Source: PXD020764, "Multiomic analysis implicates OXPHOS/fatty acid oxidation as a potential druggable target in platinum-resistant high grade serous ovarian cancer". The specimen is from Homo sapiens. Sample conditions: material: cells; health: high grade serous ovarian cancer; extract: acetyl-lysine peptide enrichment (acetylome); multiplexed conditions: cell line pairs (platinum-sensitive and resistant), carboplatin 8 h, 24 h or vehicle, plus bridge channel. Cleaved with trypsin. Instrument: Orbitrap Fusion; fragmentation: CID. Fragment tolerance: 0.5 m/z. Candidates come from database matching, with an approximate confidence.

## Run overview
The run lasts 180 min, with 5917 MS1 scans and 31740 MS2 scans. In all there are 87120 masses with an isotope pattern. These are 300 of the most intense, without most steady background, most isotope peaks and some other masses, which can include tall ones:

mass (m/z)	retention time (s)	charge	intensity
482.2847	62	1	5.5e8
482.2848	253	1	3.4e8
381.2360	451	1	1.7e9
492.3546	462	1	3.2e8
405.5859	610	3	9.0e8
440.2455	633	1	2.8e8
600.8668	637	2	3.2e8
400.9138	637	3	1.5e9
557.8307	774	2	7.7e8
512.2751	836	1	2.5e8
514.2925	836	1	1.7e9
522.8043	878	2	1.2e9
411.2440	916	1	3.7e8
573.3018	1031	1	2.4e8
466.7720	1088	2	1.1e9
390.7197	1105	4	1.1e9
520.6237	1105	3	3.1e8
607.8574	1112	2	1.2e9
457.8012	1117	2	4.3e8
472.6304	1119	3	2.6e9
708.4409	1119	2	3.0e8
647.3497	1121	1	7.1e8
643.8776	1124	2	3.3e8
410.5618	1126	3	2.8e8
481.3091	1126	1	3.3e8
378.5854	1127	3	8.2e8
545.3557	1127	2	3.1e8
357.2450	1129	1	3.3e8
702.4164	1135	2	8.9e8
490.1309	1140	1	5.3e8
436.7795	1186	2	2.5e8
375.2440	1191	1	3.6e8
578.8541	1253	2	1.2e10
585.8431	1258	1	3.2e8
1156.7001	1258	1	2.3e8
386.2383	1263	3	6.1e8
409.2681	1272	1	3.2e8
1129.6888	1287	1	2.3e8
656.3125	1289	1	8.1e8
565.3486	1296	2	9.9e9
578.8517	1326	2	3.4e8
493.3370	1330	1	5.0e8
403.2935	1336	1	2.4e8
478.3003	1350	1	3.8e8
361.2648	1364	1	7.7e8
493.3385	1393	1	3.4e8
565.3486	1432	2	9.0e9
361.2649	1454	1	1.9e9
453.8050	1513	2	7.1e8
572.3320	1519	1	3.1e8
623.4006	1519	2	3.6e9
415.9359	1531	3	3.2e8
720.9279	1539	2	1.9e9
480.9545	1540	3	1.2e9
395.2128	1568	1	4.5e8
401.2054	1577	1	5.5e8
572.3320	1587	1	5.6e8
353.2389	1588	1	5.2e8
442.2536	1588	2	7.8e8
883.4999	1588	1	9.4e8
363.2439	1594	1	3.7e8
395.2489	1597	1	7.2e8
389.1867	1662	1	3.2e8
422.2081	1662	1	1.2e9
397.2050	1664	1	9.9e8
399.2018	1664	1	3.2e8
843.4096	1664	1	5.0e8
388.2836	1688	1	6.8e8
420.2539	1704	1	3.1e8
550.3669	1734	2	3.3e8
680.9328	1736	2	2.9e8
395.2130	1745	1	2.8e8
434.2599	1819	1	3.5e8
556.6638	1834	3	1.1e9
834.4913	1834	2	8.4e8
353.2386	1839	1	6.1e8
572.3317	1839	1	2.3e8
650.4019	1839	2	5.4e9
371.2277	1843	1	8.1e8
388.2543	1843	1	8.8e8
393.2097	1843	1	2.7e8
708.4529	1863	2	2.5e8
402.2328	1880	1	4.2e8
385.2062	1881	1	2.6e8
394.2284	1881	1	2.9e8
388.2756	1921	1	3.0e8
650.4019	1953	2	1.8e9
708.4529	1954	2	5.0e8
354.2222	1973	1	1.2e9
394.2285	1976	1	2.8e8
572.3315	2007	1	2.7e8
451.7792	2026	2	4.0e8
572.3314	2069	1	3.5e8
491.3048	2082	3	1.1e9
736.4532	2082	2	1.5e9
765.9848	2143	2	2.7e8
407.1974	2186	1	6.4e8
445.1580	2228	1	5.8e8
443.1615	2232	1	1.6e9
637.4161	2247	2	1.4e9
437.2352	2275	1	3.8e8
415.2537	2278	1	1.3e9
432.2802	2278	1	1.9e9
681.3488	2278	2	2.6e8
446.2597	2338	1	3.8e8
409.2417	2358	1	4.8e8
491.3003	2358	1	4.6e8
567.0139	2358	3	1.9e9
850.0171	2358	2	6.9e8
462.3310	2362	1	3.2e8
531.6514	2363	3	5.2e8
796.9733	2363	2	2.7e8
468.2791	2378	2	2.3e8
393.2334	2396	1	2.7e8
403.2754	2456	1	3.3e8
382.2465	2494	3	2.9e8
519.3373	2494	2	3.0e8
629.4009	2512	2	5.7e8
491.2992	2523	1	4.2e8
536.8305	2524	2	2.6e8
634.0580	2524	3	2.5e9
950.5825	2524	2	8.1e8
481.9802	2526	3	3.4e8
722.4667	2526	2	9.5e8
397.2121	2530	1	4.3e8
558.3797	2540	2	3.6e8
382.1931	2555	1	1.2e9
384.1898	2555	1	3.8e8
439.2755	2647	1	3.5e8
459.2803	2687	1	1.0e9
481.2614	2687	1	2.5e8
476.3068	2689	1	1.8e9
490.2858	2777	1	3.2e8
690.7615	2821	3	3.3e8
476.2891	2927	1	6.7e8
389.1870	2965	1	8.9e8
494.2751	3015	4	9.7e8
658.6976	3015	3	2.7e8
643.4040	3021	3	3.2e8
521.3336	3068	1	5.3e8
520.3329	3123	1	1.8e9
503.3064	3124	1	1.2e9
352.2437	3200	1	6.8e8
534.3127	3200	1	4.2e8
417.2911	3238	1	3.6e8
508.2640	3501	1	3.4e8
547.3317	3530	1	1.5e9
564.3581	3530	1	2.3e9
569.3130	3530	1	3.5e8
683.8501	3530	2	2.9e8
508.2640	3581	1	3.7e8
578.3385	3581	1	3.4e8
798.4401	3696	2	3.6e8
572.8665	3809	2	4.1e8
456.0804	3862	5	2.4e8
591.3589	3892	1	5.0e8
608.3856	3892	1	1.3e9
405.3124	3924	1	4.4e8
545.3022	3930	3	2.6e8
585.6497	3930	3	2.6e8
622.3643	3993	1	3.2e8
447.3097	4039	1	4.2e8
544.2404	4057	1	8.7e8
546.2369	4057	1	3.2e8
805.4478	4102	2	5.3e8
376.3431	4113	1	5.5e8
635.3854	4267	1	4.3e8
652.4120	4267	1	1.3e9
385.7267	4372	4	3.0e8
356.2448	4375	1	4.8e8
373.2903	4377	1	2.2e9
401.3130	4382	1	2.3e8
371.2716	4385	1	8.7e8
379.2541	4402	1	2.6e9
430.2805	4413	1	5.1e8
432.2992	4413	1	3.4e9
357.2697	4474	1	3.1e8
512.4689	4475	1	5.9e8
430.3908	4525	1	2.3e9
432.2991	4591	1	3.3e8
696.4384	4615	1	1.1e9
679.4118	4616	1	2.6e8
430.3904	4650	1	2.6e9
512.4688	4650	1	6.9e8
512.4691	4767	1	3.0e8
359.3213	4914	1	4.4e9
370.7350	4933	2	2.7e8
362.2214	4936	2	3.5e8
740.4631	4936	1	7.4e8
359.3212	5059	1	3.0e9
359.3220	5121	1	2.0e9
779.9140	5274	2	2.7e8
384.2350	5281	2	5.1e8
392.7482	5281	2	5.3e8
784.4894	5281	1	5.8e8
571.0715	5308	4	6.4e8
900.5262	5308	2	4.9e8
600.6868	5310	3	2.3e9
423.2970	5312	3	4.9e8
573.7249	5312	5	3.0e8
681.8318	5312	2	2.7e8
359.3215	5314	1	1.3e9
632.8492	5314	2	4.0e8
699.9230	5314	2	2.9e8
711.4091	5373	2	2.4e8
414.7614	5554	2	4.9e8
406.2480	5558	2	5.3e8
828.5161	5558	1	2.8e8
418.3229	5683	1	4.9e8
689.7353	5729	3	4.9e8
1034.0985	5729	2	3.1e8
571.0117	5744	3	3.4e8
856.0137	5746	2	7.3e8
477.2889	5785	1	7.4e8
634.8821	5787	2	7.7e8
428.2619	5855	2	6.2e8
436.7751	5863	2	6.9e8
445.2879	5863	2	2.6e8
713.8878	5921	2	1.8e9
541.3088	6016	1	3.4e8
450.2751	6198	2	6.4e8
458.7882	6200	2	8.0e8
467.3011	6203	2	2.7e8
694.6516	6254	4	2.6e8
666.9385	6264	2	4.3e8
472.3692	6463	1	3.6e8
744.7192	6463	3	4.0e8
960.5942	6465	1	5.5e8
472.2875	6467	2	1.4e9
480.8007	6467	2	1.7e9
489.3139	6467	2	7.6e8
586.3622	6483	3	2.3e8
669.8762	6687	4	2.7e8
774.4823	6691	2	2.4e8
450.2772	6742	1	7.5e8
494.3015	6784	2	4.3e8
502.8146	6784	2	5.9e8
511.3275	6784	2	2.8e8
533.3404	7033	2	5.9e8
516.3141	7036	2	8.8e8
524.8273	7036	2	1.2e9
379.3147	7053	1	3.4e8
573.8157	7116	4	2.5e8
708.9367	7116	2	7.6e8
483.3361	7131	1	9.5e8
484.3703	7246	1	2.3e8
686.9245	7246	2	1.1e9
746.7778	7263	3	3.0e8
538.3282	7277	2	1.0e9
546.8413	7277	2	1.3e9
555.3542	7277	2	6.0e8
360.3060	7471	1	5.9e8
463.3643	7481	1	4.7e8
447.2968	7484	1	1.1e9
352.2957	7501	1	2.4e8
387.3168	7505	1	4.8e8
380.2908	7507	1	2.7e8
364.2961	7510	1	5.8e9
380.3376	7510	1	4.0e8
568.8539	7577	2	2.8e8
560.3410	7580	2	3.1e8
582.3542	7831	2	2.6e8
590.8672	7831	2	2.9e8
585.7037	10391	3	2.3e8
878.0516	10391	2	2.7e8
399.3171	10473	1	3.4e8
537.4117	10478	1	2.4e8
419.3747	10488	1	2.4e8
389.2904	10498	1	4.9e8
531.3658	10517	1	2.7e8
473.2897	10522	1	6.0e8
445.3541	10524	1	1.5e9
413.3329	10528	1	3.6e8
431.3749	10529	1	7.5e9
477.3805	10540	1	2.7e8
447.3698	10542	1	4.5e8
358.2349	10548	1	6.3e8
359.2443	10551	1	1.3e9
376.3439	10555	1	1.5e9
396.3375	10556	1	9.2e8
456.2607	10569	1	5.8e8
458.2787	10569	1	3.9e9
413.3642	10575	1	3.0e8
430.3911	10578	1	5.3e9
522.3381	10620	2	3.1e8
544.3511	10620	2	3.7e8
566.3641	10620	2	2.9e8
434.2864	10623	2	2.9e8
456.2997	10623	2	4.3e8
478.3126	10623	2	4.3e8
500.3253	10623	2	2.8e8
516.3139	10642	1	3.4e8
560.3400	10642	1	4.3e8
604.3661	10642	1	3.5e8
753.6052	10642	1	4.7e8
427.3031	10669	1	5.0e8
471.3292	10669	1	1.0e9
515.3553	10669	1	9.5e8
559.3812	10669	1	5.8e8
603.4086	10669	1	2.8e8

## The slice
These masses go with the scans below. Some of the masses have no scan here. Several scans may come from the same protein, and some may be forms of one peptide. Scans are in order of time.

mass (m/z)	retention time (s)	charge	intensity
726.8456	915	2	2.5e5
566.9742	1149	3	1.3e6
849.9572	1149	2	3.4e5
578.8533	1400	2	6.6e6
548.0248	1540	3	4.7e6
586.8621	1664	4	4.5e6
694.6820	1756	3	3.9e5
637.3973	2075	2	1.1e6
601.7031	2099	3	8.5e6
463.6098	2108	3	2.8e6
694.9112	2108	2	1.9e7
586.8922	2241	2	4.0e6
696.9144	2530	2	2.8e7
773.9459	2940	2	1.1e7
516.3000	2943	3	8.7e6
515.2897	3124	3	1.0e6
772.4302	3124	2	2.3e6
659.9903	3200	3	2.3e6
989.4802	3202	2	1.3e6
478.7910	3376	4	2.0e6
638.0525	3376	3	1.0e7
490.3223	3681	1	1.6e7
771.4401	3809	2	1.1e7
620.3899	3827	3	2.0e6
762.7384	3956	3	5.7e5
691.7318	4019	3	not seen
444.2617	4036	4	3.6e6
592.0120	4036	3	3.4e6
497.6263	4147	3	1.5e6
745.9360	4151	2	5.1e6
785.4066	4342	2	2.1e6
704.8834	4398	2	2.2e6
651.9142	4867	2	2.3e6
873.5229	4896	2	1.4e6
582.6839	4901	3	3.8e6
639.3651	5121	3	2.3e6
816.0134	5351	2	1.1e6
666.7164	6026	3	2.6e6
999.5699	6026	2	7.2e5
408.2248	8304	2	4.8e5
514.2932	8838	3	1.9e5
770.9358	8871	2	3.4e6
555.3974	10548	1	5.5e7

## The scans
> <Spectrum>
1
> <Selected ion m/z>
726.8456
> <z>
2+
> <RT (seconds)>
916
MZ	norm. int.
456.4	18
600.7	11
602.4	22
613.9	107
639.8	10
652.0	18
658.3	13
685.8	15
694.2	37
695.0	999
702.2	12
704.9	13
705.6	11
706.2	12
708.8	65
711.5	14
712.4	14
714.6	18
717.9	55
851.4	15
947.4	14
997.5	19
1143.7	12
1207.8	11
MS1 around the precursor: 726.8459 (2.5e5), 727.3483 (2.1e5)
Ion assignments: {"prec-H2O++": 717.9, "a4": 694.2, "y5": 602.4}
Peptide: (tmt)-M(ox)ESEEGK(ac)EAR, highly likely, 90%
From: Protein PML (PML, P29590)

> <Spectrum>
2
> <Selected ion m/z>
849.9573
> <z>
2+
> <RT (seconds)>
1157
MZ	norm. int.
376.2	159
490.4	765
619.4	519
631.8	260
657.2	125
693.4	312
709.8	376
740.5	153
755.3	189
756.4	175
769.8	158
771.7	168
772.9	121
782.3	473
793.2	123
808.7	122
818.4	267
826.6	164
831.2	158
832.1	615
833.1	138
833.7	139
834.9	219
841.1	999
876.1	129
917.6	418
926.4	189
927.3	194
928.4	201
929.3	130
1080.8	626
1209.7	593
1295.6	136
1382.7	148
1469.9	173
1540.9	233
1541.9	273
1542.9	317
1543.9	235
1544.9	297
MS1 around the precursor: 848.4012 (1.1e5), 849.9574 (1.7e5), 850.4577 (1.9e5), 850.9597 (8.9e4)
Ion assignments: {"prec-H2O++": 841.1, "y2": 490.4, "y7": 1080.8, "b9": 1209.7, "y3 or b4": 619.4, "y4": 782.3, "b7": 917.6, "a2 or y1": 376.2, "y10": 1382.7, "y9 or a10": 1295.6}
Peptide: (tmt)-SSSQGK(ac)AYENK(tmt), almost certain, 99%
From: Zinc finger protein 22 (ZNF22, P17026)

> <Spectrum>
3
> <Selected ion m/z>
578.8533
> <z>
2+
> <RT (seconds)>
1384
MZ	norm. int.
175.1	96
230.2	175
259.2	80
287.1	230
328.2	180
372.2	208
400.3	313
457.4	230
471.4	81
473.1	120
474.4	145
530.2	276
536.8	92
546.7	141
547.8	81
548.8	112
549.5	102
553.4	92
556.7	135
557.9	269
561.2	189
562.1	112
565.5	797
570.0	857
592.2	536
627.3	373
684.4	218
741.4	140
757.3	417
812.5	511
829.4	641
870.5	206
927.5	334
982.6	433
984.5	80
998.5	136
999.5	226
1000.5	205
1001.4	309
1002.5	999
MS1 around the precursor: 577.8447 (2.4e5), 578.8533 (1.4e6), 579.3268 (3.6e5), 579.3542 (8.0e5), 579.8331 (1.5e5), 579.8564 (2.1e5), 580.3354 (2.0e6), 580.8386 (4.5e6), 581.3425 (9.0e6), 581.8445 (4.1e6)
Ion assignments: nothing assigned
Peptide: unidentified

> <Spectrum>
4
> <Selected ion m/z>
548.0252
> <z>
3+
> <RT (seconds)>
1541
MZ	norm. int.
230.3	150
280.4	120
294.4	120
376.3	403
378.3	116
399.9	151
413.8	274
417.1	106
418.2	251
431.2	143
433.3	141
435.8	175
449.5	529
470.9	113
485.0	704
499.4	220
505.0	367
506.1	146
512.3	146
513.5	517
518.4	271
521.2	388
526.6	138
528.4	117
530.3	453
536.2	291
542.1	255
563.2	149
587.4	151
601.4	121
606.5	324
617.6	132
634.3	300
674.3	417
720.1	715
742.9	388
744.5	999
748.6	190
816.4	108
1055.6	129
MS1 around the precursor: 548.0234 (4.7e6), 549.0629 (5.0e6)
Ion assignments: {"b6++": 485.0, "b5++": 449.5, "b7++": 513.5, "y4": 674.3, "y1": 376.3, "b9++": 634.3, "b4++": 413.8, "prec-H2O+++": 542.1, "b1": 587.4, "y3": 617.6, "y9": 1055.6, "b1++": 294.4, "y9++ or y2-H2O": 528.4, "b3++": 378.3, "y6": 816.4}
Peptide: (tmt)-K(tmt)PAAAAGAK(ac)K(tmt), almost certain, 99%
From: Histone H1.4 (H1-4, P10412)

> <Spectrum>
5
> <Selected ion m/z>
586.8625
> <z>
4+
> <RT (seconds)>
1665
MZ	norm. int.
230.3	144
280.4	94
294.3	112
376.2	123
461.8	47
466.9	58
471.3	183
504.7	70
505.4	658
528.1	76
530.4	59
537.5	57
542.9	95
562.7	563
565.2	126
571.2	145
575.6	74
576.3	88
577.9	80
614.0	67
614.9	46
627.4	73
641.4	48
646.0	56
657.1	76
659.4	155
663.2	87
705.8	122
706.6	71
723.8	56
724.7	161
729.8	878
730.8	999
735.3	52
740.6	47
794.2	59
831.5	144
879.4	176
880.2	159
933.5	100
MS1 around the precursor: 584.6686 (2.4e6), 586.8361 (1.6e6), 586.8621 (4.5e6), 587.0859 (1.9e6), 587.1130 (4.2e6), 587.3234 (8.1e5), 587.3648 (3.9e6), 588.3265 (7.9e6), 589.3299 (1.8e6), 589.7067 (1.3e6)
Ion assignments: {"y8++": 730.8, "y2": 505.4, "b6+++": 471.3, "y11++": 879.4, "b9+++": 571.2, "y10++": 831.5, "y1": 376.2, "b1++": 294.3, "y6": 933.5, "b5++": 528.1, "y7++": 646.0, "y4": 735.3}
Peptide: (tmt)-K(tmt)PAEK(ac)K(tmt)PTTEEK(tmt), almost certain, 99%
From: Large ribosomal subunit protein uL4 (RPL4, P36578)

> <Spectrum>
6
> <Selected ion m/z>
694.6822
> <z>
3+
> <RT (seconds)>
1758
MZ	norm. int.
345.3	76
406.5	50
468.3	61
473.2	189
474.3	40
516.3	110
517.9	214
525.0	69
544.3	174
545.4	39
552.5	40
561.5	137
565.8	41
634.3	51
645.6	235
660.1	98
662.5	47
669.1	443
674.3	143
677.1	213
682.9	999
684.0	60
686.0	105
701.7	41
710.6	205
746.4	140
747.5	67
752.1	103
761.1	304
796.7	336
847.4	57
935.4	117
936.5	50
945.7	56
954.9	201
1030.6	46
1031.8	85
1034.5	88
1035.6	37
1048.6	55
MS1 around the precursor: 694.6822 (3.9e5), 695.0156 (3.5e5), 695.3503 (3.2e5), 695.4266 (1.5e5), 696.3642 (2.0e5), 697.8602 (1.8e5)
Ion assignments: {"b11++": 669.1, "b13-H2O++": 761.1, "b8++": 517.9, "b16++": 954.9, "y3": 473.2, "y4": 544.3, "b5-NH3": 674.3, "y6": 746.4, "b9++": 561.5, "b7": 935.4, "y9-NH3++ or y9-H2O++": 516.3, "b11-H2O++": 660.1, "b8": 1034.5, "y2": 345.3, "y9++": 525.0, "y6 M+1": 747.5, "y7": 847.4, "y9": 1048.6, "b4": 634.3, "b7 M+1": 936.5, "y9-H2O": 1030.6, "y3 M+1": 474.3, "y4 M+1": 545.4, "b8 M+1": 1035.6}
Peptide: (tmt)-GPSYGEDVSNTTTAQK(ac)R, almost certain, 99%
From: Protein PML (PML, P29590)

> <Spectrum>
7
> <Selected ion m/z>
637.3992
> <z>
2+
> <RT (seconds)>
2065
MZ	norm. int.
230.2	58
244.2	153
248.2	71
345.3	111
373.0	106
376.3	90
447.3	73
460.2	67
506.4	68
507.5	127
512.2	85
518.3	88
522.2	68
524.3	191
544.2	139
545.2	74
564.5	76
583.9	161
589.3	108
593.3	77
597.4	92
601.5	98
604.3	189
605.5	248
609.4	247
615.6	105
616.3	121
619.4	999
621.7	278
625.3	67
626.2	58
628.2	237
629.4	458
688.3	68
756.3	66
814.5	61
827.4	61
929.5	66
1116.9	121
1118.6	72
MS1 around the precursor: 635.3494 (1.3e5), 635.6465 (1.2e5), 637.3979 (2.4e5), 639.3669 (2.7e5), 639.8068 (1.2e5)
Ion assignments: {"prec-NH3++": 629.4, "prec-H2O++": 628.2, "b1": 345.3, "y1": 376.3, "y3": 518.3, "y2": 447.3, "y4": 688.3, "y6": 929.5, "b4": 756.3, "b5": 827.4}
Peptide: (tmt)-DIQK(ac)AAK(tmt), almost certain, 98%
From: Delta-1-pyrroline-5-carboxylate synthase (ALDH18A1, P54886)

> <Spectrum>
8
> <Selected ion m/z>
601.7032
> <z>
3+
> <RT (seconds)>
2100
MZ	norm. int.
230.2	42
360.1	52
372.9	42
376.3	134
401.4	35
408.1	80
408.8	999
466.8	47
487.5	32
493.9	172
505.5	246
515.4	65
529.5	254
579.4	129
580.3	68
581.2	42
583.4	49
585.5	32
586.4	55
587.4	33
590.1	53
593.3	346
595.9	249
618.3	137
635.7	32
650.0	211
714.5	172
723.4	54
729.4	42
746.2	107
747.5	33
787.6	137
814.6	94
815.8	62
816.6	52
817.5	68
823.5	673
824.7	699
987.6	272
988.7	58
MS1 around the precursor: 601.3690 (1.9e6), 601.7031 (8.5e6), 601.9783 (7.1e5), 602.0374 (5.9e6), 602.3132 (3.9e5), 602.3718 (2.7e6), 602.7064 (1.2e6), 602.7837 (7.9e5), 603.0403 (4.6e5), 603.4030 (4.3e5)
Ion assignments: {"b4++": 408.8, "b7++": 593.3, "y6": 987.6, "b6++": 529.5, "prec-H2O+++": 595.9, "y2": 505.5, "b8++": 650.0, "b5++": 493.9, "b9++": 714.5, "y3": 618.3, "y1": 376.3, "y5": 817.5, "y6 M+1": 988.7, "y4-NH3": 729.4}
Peptide: (tmt)-GK(tmt)GDK(ac)AQIEK(tmt), almost certain, 99%
From: 60 kDa heat shock protein, mitochondrial (HSPD1, P10809)

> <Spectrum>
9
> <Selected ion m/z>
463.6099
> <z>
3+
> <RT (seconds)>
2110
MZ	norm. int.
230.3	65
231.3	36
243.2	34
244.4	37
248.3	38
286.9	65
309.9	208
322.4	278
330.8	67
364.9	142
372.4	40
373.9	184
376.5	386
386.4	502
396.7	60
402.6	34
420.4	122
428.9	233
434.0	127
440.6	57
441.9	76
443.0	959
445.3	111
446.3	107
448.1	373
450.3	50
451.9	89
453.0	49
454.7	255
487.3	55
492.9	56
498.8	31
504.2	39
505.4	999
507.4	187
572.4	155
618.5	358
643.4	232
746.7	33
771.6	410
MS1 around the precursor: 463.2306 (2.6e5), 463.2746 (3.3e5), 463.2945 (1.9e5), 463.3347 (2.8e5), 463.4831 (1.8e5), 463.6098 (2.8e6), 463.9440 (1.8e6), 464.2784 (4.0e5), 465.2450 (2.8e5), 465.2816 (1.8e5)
Against scan 8, this peptide measures about 414.28 Da lighter. Shared peaks include that scan's y1, y2 and y3. Shifted by that mass, divided by the ion's charge: that scan's b5++ to 286.9 (b3++ here), b6++ to 322.4 (b4++ here), b7++ to 386.4 (b5++ here), b8++ to 443.0 (b6++ here), b9++ to 507.4 (b7++ here).
Ion assignments: {"y2": 505.4, "b6++": 443.0, "b5++": 386.4, "b5": 771.6, "y1": 376.5, "y3": 618.5, "b4++": 322.4, "b4": 643.4, "y3++": 309.9, "b7++": 507.4, "y4++": 373.9, "b3": 572.4, "y4-H2O++": 364.9, "b6-H2O++": 434.0, "b3++": 286.9, "y2-H2O": 487.3, "y4": 746.7}
Peptide: (tmt)-GDK(ac)AQIEK(tmt), almost certain, 99%
From: 60 kDa heat shock protein, mitochondrial (HSPD1, P10809)

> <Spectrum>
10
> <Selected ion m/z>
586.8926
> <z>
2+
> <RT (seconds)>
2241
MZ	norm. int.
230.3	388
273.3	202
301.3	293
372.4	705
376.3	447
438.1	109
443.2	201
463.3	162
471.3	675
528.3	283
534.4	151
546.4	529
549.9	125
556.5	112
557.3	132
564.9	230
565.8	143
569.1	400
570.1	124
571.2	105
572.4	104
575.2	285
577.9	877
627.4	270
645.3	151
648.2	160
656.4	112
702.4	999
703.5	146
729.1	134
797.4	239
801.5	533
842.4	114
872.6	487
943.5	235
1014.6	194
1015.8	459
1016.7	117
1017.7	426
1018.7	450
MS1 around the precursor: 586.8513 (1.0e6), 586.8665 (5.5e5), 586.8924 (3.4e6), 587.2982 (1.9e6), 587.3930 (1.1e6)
Ion assignments: {"y4": 702.4, "prec-H2O++": 577.9, "b2": 372.4, "b3": 471.3, "y5": 801.5, "y2": 546.4, "y6": 872.6, "y1": 376.3, "b1": 301.3, "b4 or y2-H2O": 528.3, "b5 or y3-H2O": 627.4, "b6": 797.4, "a1": 273.3, "a3": 443.2, "y3": 645.3, "y4 M+1": 703.5}
Peptide: (tmt)-AAVGVK(ac)K(tmt), almost certain, 99%
From: Large ribosomal subunit protein uL4 (RPL4, P36578)

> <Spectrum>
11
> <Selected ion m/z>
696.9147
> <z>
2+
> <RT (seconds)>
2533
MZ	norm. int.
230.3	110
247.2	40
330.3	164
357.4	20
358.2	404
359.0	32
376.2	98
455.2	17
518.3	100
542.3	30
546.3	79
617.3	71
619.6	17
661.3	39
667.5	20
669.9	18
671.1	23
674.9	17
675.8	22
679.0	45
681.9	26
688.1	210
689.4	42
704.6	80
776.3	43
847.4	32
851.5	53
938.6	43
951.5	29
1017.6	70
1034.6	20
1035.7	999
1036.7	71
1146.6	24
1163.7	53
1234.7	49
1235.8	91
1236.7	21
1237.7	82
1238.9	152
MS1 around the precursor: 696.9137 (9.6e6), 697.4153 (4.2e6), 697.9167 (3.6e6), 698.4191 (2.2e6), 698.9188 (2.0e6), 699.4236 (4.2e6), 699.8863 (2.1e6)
Ion assignments: {"y7": 1035.7, "b1": 358.2, "prec-H2O++": 688.1, "a1": 330.3, "y7++": 518.3, "y1": 376.2, "y4": 704.6, "y2": 546.3, "y3": 617.3, "y7 M+1": 1036.7, "y5": 851.5, "b5": 776.3, "y6": 938.6, "b4": 689.4, "a4": 661.3, "b6": 847.4, "b3": 542.3}
Peptide: (tmt)-QPSFSAK(ac)K(tmt), almost certain, 99%
From: Securin (PTTG1, O95997) (or a close relative)

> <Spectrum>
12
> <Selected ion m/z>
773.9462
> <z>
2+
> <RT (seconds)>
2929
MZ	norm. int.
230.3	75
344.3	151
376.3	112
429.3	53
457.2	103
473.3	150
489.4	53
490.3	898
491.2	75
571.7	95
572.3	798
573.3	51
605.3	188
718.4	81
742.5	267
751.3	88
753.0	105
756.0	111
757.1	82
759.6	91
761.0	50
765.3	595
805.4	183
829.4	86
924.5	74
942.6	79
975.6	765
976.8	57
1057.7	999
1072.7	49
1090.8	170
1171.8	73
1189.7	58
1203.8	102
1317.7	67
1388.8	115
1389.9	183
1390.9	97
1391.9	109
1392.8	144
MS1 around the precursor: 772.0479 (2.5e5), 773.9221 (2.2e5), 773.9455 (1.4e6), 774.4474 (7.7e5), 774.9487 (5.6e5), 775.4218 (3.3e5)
Ion assignments: {"b7": 1057.7, "y2": 490.3, "b3": 572.3, "y6": 975.6, "prec-H2O++": 765.3, "b4": 742.5, "y3": 605.3, "y5": 805.4, "y7": 1090.8, "b1": 344.3, "y2-NH3": 473.3, "y1": 376.3, "b2": 457.2, "y8": 1203.8, "b5": 829.4, "y4": 718.4, "b6": 942.6, "y2 M+1": 491.2, "b6-H2O": 924.5, "b8": 1171.8, "a2": 429.3, "b3 M+1": 573.3, "y7-H2O": 1072.7}
Peptide: (tmt)-NLDK(ac)SIDNK(tmt), almost certain, 99%
From: Polyadenylate-binding protein 1 (PABPC1, P11940) (or a close relative)

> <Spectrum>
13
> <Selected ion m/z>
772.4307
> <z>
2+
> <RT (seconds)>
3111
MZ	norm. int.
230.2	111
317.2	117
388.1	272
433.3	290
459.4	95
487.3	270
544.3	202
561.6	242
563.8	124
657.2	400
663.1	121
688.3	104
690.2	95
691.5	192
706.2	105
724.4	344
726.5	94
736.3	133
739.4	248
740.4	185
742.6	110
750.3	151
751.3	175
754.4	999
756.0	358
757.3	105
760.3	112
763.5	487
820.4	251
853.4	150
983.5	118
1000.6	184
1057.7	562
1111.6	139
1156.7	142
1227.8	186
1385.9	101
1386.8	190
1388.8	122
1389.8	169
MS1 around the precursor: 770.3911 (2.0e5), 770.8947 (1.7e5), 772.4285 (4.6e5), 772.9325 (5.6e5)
Ion assignments: {"y7": 1057.7, "prec-H2O++": 763.5, "y4": 724.4, "y2": 433.3, "b2": 388.1, "b3": 487.3, "b6": 820.4, "y3": 561.6, "b4": 544.3, "b5": 691.5, "y9": 1227.8, "y6": 1000.6, "y5": 853.4, "y8": 1156.7, "b8": 1111.6, "b7": 983.5, "b1": 317.2, "a3": 459.4}
Peptide: (tmt)-SAVGFEYQGK(tmt), almost certain, 99%
From: Src substrate cortactin (CTTN, Q14247)

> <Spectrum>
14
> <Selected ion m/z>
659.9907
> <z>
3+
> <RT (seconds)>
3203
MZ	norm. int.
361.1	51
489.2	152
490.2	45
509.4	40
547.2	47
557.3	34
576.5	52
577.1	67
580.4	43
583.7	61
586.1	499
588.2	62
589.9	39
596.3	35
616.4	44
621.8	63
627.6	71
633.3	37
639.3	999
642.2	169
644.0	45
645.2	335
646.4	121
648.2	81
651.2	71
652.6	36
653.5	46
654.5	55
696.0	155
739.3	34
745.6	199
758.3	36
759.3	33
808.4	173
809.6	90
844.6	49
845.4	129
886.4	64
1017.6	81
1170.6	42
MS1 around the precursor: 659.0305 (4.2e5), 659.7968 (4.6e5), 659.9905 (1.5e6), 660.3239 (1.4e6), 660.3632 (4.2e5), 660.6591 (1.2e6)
Ion assignments: {"b9++": 586.1, "y6": 645.2, "b12++": 745.6, "y7": 808.4, "b11++": 696.0, "y4": 489.2, "y6 M+1": 646.4, "b6": 886.4, "y5": 588.2, "y3": 361.1, "b9": 1170.6, "b5": 739.3}
Peptide: (tmt)-DYSSGFGGK(ac)YGVQADR, almost certain, 99%
From: Src substrate cortactin (CTTN, Q14247)

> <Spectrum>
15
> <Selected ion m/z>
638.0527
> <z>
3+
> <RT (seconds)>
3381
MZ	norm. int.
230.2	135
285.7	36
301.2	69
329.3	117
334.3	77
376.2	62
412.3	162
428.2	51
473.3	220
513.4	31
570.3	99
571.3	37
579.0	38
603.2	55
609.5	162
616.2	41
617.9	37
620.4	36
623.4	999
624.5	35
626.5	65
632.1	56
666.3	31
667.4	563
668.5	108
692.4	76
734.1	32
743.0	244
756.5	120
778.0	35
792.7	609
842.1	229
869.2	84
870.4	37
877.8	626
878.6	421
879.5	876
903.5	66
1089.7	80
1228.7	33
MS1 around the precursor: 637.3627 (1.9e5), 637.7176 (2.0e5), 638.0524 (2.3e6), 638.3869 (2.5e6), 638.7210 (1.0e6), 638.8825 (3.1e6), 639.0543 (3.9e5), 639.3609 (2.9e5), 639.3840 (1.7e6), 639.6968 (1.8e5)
Ion assignments: {"b9++": 623.4, "y12++": 792.7, "y4": 667.4, "y11++": 743.0, "y2": 473.3, "y5++": 412.3, "b5": 756.5, "b1": 329.3, "y4 M+1": 668.5, "y3": 570.3, "b8": 1089.7, "y4++": 334.3, "y10++": 692.4, "a1": 301.2, "b6": 903.5, "y1": 376.2, "prec-H2O+++": 632.1, "b2": 428.2, "y8++": 579.0, "y3 M+1": 571.3, "y3++": 285.7, "b9-NH3": 1228.7, "y11-H2O++": 734.1}
Peptide: (tmt)-VVTGK(ac)FGERPPPK(tmt), almost certain, 99%
From: Isoform 7 of Recombining binding protein suppressor of hairless (RBPJ, Q06330-7)

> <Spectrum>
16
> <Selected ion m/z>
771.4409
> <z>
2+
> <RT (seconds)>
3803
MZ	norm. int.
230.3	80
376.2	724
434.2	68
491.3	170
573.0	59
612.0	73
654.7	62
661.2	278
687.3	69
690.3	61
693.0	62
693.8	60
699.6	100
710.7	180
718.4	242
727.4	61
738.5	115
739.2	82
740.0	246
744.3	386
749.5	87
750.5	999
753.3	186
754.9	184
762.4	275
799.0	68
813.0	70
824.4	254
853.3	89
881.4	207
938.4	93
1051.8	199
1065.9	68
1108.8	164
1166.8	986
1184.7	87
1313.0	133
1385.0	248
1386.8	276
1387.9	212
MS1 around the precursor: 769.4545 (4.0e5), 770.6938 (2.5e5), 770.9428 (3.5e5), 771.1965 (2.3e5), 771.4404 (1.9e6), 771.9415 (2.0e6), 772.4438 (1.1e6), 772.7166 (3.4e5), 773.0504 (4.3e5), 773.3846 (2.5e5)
Ion assignments: {"b9": 1166.8, "y1": 376.2, "y4": 661.2, "prec-H2O++": 762.4, "y5": 824.4, "b5": 718.4, "b6": 881.4, "y7 or b8": 1051.8, "y2 or b3": 491.3, "y8": 1108.8, "b7": 938.4, "b2": 434.2, "a5": 690.3}
Peptide: (tmt)-GFGGK(ac)YGIDK(tmt), almost certain, 99%
From: Src substrate cortactin (CTTN, Q14247)

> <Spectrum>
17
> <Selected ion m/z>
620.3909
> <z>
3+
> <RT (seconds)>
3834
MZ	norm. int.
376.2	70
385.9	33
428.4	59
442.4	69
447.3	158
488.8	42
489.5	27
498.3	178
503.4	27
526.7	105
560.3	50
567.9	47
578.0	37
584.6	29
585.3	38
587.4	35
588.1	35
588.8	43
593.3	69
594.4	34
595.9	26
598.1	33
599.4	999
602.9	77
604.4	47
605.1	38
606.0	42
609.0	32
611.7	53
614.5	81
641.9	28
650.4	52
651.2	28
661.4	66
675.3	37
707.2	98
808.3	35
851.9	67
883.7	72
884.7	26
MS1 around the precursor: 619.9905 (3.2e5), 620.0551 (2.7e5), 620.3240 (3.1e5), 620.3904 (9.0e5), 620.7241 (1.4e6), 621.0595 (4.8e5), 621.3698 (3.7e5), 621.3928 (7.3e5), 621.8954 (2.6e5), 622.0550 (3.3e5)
Ion assignments: {"b8++": 599.4, "y2": 447.3, "b7++": 526.7, "b10++": 707.2, "prec-H2O+++": 614.5, "b5": 883.7, "y1": 376.2, "y4": 661.4, "b9++": 650.4, "y3": 560.3, "y7++": 488.8, "b5 M+1": 884.7}
Peptide: (tmt)-RTLK(ac)IPAM(ox)TIAK(tmt), almost certain, 99%
From: 60 kDa heat shock protein, mitochondrial (HSPD1, P10809)

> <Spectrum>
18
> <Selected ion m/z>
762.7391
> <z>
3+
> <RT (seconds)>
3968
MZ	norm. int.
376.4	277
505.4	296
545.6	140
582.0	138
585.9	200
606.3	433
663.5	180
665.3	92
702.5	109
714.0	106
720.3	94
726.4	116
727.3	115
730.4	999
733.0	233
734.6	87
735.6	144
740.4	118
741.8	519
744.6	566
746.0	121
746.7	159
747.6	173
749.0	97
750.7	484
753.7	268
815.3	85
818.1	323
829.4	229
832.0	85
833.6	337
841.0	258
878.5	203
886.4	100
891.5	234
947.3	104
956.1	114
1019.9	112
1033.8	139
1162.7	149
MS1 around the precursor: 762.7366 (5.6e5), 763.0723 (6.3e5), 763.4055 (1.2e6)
Ion assignments: {"b5": 730.4, "y3": 606.3, "y5": 833.6, "y2": 505.4, "y1": 376.4, "b13++": 841.0, "b14++": 891.5, "b6": 829.4, "b10++": 663.5, "b9": 1162.7, "b8": 1033.8, "b9++": 582.0, "b15++": 956.1, "a5": 702.5, "b7": 886.4, "b13-H2O++": 832.0}
Peptide: (tmt)-VDQSAVGFEYQGK(ac)TEK(tmt), almost certain, 99%
From: Src substrate cortactin (CTTN, Q14247)

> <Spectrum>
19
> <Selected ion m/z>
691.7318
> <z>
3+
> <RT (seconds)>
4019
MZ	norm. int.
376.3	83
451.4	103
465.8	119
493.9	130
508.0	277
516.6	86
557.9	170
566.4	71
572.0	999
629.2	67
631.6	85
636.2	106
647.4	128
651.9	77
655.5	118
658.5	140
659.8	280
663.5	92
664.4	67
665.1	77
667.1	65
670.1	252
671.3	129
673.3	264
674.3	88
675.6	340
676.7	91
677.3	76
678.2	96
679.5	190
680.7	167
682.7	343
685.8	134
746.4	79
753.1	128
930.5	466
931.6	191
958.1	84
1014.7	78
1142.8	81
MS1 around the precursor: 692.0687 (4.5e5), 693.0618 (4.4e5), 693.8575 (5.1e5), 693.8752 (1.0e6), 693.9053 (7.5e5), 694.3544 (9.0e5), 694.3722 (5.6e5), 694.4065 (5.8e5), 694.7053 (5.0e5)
Ion assignments: {"b7++": 572.0, "y10": 930.5, "y7": 675.6, "b6++": 508.0, "y10 M+1": 931.6, "prec-H2O+++": 685.8, "y10++": 465.8, "b5++": 451.4, "y7 M+1": 676.7, "b7": 1142.8, "y8": 746.4, "b6": 1014.7, "y13++": 651.9}
Peptide: (tmt)-RTLK(ac)MIQPSASGSLVGR selected as M+1, about even, 60%
From: Geminin (GMNN, O75496), if the peptide is right

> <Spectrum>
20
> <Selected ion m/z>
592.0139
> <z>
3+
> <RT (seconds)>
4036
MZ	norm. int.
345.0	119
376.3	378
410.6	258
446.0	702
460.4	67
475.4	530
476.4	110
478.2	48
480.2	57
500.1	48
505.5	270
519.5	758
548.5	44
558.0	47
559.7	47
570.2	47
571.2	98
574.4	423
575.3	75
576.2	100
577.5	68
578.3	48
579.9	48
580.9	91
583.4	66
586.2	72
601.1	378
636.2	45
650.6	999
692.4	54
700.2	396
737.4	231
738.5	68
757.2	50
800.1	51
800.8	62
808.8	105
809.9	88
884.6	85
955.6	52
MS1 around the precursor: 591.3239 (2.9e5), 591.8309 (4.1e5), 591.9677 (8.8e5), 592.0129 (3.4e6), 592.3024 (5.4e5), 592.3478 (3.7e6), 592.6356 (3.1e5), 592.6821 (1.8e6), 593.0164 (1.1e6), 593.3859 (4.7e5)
Ion assignments: {"b9++": 650.6, "b7++": 519.5, "b6++": 446.0, "y2": 475.4, "y3": 574.4, "b10++": 700.2, "b8++": 601.1, "y1": 376.3, "b5++": 410.6, "y4": 737.4, "b4++": 345.0, "y2 M+1": 476.4, "y5": 884.6, "y3 M+1": 575.3, "y4 M+1": 738.5, "b2": 480.2, "y6": 955.6, "y6++": 478.2}
Peptide: (tmt)-HLHAMAFYVVK(tmt), almost certain, 99%
From: Mitochondrial assembly of ribosomal large subunit protein 1 (MALSU1, Q96EH3)

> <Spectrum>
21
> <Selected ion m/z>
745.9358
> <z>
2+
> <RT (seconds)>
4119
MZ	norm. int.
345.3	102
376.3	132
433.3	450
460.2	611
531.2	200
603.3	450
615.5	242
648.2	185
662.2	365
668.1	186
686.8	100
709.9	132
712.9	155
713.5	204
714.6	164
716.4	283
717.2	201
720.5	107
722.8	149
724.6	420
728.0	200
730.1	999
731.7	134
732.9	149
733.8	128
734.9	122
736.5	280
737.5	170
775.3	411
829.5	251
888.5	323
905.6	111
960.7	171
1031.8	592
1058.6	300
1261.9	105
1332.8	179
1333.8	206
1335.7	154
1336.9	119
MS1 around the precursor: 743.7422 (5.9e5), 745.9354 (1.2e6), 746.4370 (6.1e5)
Ion assignments: {"b2": 460.2, "y7": 1031.8, "y3": 603.3, "y2": 433.3, "b5": 775.3, "b4": 662.2, "b6": 888.5, "b7": 1058.6, "y4": 716.4, "y5": 829.5, "b3": 531.2, "y6": 960.7, "y1": 376.3, "b1": 345.3}
Peptide: (tmt)-DDAMLLK(ac)GK(tmt), almost certain, 99%
From: 60 kDa heat shock protein, mitochondrial (HSPD1, P10809)

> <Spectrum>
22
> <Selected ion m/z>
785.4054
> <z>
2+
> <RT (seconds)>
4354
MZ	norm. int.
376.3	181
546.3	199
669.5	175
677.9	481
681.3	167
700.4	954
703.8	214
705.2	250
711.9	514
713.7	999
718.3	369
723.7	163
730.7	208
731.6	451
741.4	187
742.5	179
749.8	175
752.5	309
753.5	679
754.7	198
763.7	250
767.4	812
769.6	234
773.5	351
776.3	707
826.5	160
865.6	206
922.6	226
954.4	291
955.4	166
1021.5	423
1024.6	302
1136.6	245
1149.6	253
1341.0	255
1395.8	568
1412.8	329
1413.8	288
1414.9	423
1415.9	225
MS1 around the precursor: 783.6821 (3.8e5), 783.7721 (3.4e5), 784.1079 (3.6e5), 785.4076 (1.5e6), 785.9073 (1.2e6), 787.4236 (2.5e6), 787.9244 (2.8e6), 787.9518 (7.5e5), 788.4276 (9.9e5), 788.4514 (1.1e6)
Ion assignments: {"b5-H2O": 700.4, "prec-H2O++": 776.3, "b11": 1395.8, "b8": 1021.5, "b5": 718.3, "b9": 1149.6, "y6": 705.2, "y10": 1136.6, "b7": 922.6, "b6": 865.6}
Peptide: (tmt)-GFGGK(ac)FGVQMDR, almost certain, 99%
From: Src substrate cortactin (CTTN, Q14247)

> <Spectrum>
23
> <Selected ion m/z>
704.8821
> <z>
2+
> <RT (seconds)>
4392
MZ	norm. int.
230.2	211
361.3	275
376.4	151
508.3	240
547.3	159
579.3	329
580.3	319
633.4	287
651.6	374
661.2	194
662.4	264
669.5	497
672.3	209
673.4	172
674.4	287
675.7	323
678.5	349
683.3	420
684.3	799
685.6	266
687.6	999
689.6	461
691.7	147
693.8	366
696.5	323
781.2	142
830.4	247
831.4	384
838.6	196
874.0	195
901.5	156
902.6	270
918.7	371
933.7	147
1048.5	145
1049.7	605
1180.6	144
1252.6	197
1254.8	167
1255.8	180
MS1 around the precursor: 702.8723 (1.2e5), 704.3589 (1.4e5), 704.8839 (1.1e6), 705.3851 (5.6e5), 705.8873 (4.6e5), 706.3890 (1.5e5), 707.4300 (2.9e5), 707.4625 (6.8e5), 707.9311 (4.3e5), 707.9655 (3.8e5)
Ion assignments: {"b3": 579.3, "y2 or b1": 361.3, "y6": 830.4, "b2": 508.3, "y7": 901.5, "y8": 1048.5}
Peptide: (tmt)-MFAPTK(ac)TWR, highly likely, 90%
From: Large ribosomal subunit protein uL4 (RPL4, P36578)

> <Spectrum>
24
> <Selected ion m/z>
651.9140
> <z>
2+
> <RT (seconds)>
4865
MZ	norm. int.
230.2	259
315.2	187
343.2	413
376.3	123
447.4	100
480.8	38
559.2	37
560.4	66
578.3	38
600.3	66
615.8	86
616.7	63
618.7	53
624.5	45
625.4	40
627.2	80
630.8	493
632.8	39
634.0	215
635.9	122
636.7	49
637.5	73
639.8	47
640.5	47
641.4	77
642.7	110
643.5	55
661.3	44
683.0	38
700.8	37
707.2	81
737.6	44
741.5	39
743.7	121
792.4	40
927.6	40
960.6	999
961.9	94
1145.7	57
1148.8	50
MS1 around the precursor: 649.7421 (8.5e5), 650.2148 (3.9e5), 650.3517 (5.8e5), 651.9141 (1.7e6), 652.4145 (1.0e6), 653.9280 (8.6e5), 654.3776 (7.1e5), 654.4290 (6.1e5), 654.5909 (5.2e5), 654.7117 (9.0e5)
Against scan 17, this peptide measures about 556.34 Da lighter. Recurring here: scan 17's y1, y2, y3 and y4.
Ion assignments: {"y7": 960.6, "b1": 343.2, "a1": 315.2, "y1": 376.3, "b5": 743.7, "y2": 447.4, "y3": 560.4, "b4-H2O": 624.5, "y4": 661.3, "y5": 792.4, "b7": 927.6, "y7++": 480.8}
Peptide: (tmt)-IPAMTIAK(tmt), almost certain, 99%
From: 60 kDa heat shock protein, mitochondrial (HSPD1, P10809)

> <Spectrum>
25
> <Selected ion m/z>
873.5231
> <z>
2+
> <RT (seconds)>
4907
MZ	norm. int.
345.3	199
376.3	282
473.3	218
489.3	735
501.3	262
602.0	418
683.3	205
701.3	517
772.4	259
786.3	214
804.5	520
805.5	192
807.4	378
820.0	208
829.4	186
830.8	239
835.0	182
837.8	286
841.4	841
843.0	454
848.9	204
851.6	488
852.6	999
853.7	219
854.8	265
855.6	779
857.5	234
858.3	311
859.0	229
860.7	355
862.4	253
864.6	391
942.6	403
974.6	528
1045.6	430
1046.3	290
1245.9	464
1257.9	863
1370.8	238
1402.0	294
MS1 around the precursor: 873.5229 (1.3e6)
Ion assignments: {"b10": 1257.9, "y2": 489.3, "y6": 974.6, "y5": 804.5, "b5": 701.3, "y9": 1245.9, "y7": 1045.6, "b4": 602.0, "b7": 942.6, "prec-H2O++": 864.6, "y11": 1402.0, "y1": 376.3, "b3": 501.3, "b6": 772.4, "b11": 1370.8, "a3": 473.3, "b5-H2O": 683.3, "b1": 345.3, "y5 M+1": 805.5}
Peptide: (tmt)-DGVTVAK(ac)SIDLK(tmt), almost certain, 99%
From: 60 kDa heat shock protein, mitochondrial (HSPD1, P10809)

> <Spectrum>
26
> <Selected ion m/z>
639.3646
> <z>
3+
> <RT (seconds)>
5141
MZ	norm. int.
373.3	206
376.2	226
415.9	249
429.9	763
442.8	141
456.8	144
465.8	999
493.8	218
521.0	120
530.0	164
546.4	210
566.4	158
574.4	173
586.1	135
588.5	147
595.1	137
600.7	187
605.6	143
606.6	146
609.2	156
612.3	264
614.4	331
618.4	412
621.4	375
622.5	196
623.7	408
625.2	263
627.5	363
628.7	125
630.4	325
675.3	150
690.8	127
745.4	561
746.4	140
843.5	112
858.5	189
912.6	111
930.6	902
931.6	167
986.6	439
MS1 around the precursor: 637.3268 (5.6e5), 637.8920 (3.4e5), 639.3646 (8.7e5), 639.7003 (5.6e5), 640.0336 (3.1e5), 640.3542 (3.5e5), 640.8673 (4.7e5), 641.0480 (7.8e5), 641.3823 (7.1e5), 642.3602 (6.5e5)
Ion assignments: {"y10++": 465.8, "y10": 930.6, "b5++": 429.9, "b4": 745.4, "b6": 986.6, "b9++": 621.4, "b3": 614.4, "b9-H2O++": 612.3, "b6++": 493.8, "b4++": 373.3, "b5": 858.5, "y10 M+1": 931.6, "y11++": 530.0, "y7": 675.3, "b8++": 586.1}
Peptide: (tmt)-TLK(ac)MIQPSASGSLVGR, highly likely, 90%
From: Geminin (GMNN, O75496)

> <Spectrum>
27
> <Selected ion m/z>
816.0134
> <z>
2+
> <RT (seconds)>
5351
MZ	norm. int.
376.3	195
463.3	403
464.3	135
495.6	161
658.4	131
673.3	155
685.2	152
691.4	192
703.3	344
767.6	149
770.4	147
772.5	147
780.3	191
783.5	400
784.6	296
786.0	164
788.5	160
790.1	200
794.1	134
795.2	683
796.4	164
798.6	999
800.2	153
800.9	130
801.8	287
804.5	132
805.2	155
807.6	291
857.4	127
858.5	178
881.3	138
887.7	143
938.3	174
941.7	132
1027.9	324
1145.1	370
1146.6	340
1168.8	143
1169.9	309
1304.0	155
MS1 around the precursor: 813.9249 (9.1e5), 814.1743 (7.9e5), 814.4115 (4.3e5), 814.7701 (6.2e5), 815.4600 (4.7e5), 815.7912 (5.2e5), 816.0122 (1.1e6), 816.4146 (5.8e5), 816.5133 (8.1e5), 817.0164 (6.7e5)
Ion assignments: {"y2": 463.3, "y1": 376.3, "y4": 691.4, "b6": 770.4, "b9": 1168.8, "y2 M+1": 464.3}
Peptide: (tmt)-VLSGALK(ac)LDSK(tmt), highly likely, 90%
From: Ethylmalonyl-CoA decarboxylase (ECHDC1, Q9NTX5)

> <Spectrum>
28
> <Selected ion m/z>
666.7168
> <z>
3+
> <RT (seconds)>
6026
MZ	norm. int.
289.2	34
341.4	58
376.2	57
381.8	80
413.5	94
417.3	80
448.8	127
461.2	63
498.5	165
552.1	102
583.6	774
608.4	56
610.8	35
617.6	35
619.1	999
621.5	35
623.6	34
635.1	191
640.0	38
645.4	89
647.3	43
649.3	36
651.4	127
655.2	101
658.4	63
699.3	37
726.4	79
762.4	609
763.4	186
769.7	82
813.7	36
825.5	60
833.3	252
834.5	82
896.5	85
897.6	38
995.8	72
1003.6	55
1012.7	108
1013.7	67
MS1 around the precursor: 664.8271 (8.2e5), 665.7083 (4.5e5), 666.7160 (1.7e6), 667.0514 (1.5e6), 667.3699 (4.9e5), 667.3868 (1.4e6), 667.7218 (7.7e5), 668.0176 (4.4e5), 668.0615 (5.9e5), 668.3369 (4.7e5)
Ion assignments: {"b10++": 619.1, "b9++": 583.6, "y7": 762.4, "y8": 833.3, "y7 M+1": 763.4, "b8++": 498.5, "b7++": 448.8, "y10++": 552.1, "b6++": 413.5, "b7": 896.5, "b13++": 769.7, "y8 M+1": 834.5, "y7++": 381.8, "y8++": 417.3, "b5": 726.4, "b8": 995.8, "b11-H2O++": 658.4, "y4": 461.2, "b6": 825.5, "y5": 608.4, "y9": 1003.6, "y6-H2O": 647.3, "b7 M+1": 897.6, "y2": 289.2}
Peptide: (tmt)-VGLQVVAVK(ac)APGFGDNR, almost certain, 99%
From: 60 kDa heat shock protein, mitochondrial (HSPD1, P10809)

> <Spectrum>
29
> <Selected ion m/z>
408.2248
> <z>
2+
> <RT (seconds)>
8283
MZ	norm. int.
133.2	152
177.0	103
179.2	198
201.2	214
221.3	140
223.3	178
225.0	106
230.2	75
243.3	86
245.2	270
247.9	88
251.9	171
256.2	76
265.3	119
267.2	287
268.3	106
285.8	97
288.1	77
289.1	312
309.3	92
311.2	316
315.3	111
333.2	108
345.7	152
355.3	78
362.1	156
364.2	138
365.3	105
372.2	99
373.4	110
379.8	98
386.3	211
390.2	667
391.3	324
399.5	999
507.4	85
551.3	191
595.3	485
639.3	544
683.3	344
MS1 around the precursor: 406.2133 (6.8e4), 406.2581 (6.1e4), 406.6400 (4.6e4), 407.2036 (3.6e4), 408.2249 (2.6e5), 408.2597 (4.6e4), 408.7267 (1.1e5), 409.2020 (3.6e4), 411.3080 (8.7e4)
Ion assignments: nothing assigned
Peptide: unidentified

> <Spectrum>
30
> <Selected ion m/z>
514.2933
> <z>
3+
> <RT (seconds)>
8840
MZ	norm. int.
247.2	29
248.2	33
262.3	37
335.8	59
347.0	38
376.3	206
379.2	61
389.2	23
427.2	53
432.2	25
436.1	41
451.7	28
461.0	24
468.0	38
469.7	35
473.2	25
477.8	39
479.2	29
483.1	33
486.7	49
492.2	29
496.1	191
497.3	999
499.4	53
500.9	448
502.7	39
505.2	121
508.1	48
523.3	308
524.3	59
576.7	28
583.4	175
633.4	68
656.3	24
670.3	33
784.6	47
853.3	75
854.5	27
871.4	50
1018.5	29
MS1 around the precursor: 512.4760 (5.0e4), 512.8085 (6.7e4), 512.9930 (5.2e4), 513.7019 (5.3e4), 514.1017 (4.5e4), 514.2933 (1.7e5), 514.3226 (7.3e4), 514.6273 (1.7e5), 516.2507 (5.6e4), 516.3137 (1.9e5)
Ion assignments: {"b6-H2O++": 500.9, "y2": 523.3, "y1": 376.3, "b7++": 583.4, "y2-H2O": 505.2, "y4++": 379.2, "y2 M+1": 524.3, "y3++": 335.8, "b5": 871.4, "b4": 784.6, "y3": 670.3, "b6": 1018.5, "y5++": 461.0}
Peptide: (tmt)-MLFYSFFK(tmt), almost certain, 99%
From: U6 snRNA-associated Sm-like protein LSm2 (LSM2, Q9Y333)

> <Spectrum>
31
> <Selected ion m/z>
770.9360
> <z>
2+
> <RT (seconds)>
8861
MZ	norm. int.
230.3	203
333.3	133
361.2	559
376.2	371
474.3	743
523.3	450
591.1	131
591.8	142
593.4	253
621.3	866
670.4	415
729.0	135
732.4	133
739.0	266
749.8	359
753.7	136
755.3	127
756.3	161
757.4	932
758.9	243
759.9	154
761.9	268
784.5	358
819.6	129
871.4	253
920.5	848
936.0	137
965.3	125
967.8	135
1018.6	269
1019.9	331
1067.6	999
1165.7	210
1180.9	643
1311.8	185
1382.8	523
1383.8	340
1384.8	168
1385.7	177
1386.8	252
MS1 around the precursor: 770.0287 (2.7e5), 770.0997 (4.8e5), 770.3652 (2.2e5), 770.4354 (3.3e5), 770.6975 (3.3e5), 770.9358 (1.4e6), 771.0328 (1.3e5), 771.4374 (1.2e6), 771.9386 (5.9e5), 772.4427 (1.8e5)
Same neutral mass as scan 30, in a different charge state and at about the same time. Recurring here: that scan's b4, b5, b6, y1, y2 and y3.
Ion assignments: {"y6": 1067.6, "y4": 757.4, "b3": 621.3, "y5": 920.5, "b2": 474.3, "b1": 361.2, "y2": 523.3, "y3": 670.4, "y1": 376.2, "b4": 784.5, "b6": 1018.6, "prec-H2O++": 761.9, "a3": 593.4, "b5": 871.4, "b7": 1165.7, "a1": 333.3, "y7++": 591.1}
Peptide: (tmt)-MLFYSFFK(tmt), almost certain, 99%
From: U6 snRNA-associated Sm-like protein LSm2 (LSM2, Q9Y333)

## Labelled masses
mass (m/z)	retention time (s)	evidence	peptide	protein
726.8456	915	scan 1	(tmt)-M(ox)ESEEGK(ac)EAR	PML
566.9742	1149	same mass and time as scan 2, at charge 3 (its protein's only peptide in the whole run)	(tmt)-SSSQGK(ac)AYENK(tmt)	ZNF22 (rests on one peptide)
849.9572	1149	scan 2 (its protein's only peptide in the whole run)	(tmt)-SSSQGK(ac)AYENK(tmt)	ZNF22 (rests on one peptide)
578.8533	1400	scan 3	no label	-
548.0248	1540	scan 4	(tmt)-K(tmt)PAAAAGAK(ac)K(tmt)	H1-4
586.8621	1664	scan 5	(tmt)-K(tmt)PAEK(ac)K(tmt)PTTEEK(tmt)	RPL4
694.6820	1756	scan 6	(tmt)-GPSYGEDVSNTTTAQK(ac)R	PML
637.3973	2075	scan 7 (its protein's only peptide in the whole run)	(tmt)-DIQK(ac)AAK(tmt)	ALDH18A1 (rests on one peptide)
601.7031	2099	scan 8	(tmt)-GK(tmt)GDK(ac)AQIEK(tmt)	HSPD1
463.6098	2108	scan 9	(tmt)-GDK(ac)AQIEK(tmt)	HSPD1
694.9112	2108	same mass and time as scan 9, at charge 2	(tmt)-GDK(ac)AQIEK(tmt)	HSPD1
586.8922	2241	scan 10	(tmt)-AAVGVK(ac)K(tmt)	RPL4
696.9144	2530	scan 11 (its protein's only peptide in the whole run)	(tmt)-QPSFSAK(ac)K(tmt)	PTTG1 (or a close relative) (rests on one peptide)
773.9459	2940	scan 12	(tmt)-NLDK(ac)SIDNK(tmt)	PABPC1 (or a close relative)
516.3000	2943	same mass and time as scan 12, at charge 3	(tmt)-NLDK(ac)SIDNK(tmt)	PABPC1 (or a close relative)
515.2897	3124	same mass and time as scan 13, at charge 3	(tmt)-SAVGFEYQGK(tmt)	CTTN
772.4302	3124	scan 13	(tmt)-SAVGFEYQGK(tmt)	CTTN
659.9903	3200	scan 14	(tmt)-DYSSGFGGK(ac)YGVQADR	CTTN
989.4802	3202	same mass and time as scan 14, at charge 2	(tmt)-DYSSGFGGK(ac)YGVQADR	CTTN
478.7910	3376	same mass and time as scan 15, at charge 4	(tmt)-VVTGK(ac)FGERPPPK(tmt)	RBPJ
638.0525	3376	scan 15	(tmt)-VVTGK(ac)FGERPPPK(tmt)	RBPJ
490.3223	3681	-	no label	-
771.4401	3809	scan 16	(tmt)-GFGGK(ac)YGIDK(tmt)	CTTN
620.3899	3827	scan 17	(tmt)-RTLK(ac)IPAM(ox)TIAK(tmt)	HSPD1
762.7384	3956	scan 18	(tmt)-VDQSAVGFEYQGK(ac)TEK(tmt)	CTTN
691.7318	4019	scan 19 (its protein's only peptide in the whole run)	(tmt)-RTLK(ac)MIQPSASGSLVGR selected as M+1 (uncertain)	GMNN, if the peptide is right (rests on one peptide)
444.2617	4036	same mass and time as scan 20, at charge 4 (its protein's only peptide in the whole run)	(tmt)-HLHAMAFYVVK(tmt)	MALSU1 (rests on one peptide)
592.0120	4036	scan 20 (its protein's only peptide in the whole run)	(tmt)-HLHAMAFYVVK(tmt)	MALSU1 (rests on one peptide)
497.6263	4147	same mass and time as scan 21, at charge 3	(tmt)-DDAMLLK(ac)GK(tmt)	HSPD1
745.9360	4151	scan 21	(tmt)-DDAMLLK(ac)GK(tmt)	HSPD1
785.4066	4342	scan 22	(tmt)-GFGGK(ac)FGVQMDR	CTTN
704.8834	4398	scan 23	(tmt)-MFAPTK(ac)TWR	RPL4
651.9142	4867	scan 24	(tmt)-IPAMTIAK(tmt)	HSPD1
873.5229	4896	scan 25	(tmt)-DGVTVAK(ac)SIDLK(tmt)	HSPD1
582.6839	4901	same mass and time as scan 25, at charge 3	(tmt)-DGVTVAK(ac)SIDLK(tmt)	HSPD1
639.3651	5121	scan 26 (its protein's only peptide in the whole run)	(tmt)-TLK(ac)MIQPSASGSLVGR	GMNN (rests on one peptide)
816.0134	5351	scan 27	(tmt)-VLSGALK(ac)LDSK(tmt)	ECHDC1
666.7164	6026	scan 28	(tmt)-VGLQVVAVK(ac)APGFGDNR	HSPD1
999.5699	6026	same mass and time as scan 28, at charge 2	(tmt)-VGLQVVAVK(ac)APGFGDNR	HSPD1
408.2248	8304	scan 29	no label	-
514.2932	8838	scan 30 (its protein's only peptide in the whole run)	(tmt)-MLFYSFFK(tmt)	LSM2 (rests on one peptide)
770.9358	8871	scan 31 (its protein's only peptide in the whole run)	(tmt)-MLFYSFFK(tmt)	LSM2 (rests on one peptide)
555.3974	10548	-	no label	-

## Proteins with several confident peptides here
- Scans 1 and 6: 2 peptides of Protein PML (PML, P29590). These scans cover residues 461-477 and 491-500 of its 882 residues.
- Scans 5, 10 and 23: 3 peptides of Large ribosomal subunit protein uL4 (RPL4, P36578). These scans cover residues 101-109, 385-391 and 412-423 of its 427 residues.
- Scans 8, 9, 17, 21, 24, 25 and 28: 7 peptides of 60 kDa heat shock protein, mitochondrial (HSPD1, P10809). These scans cover residues 76-87, 293-309, 353-369 and 470-481 of its 573 residues.
- Scans 13, 14, 16, 18 and 22: 5 peptides of Src substrate cortactin (CTTN, Q14247). These scans cover residues 120-147, 153-168 and 194-203 of its 550 residues.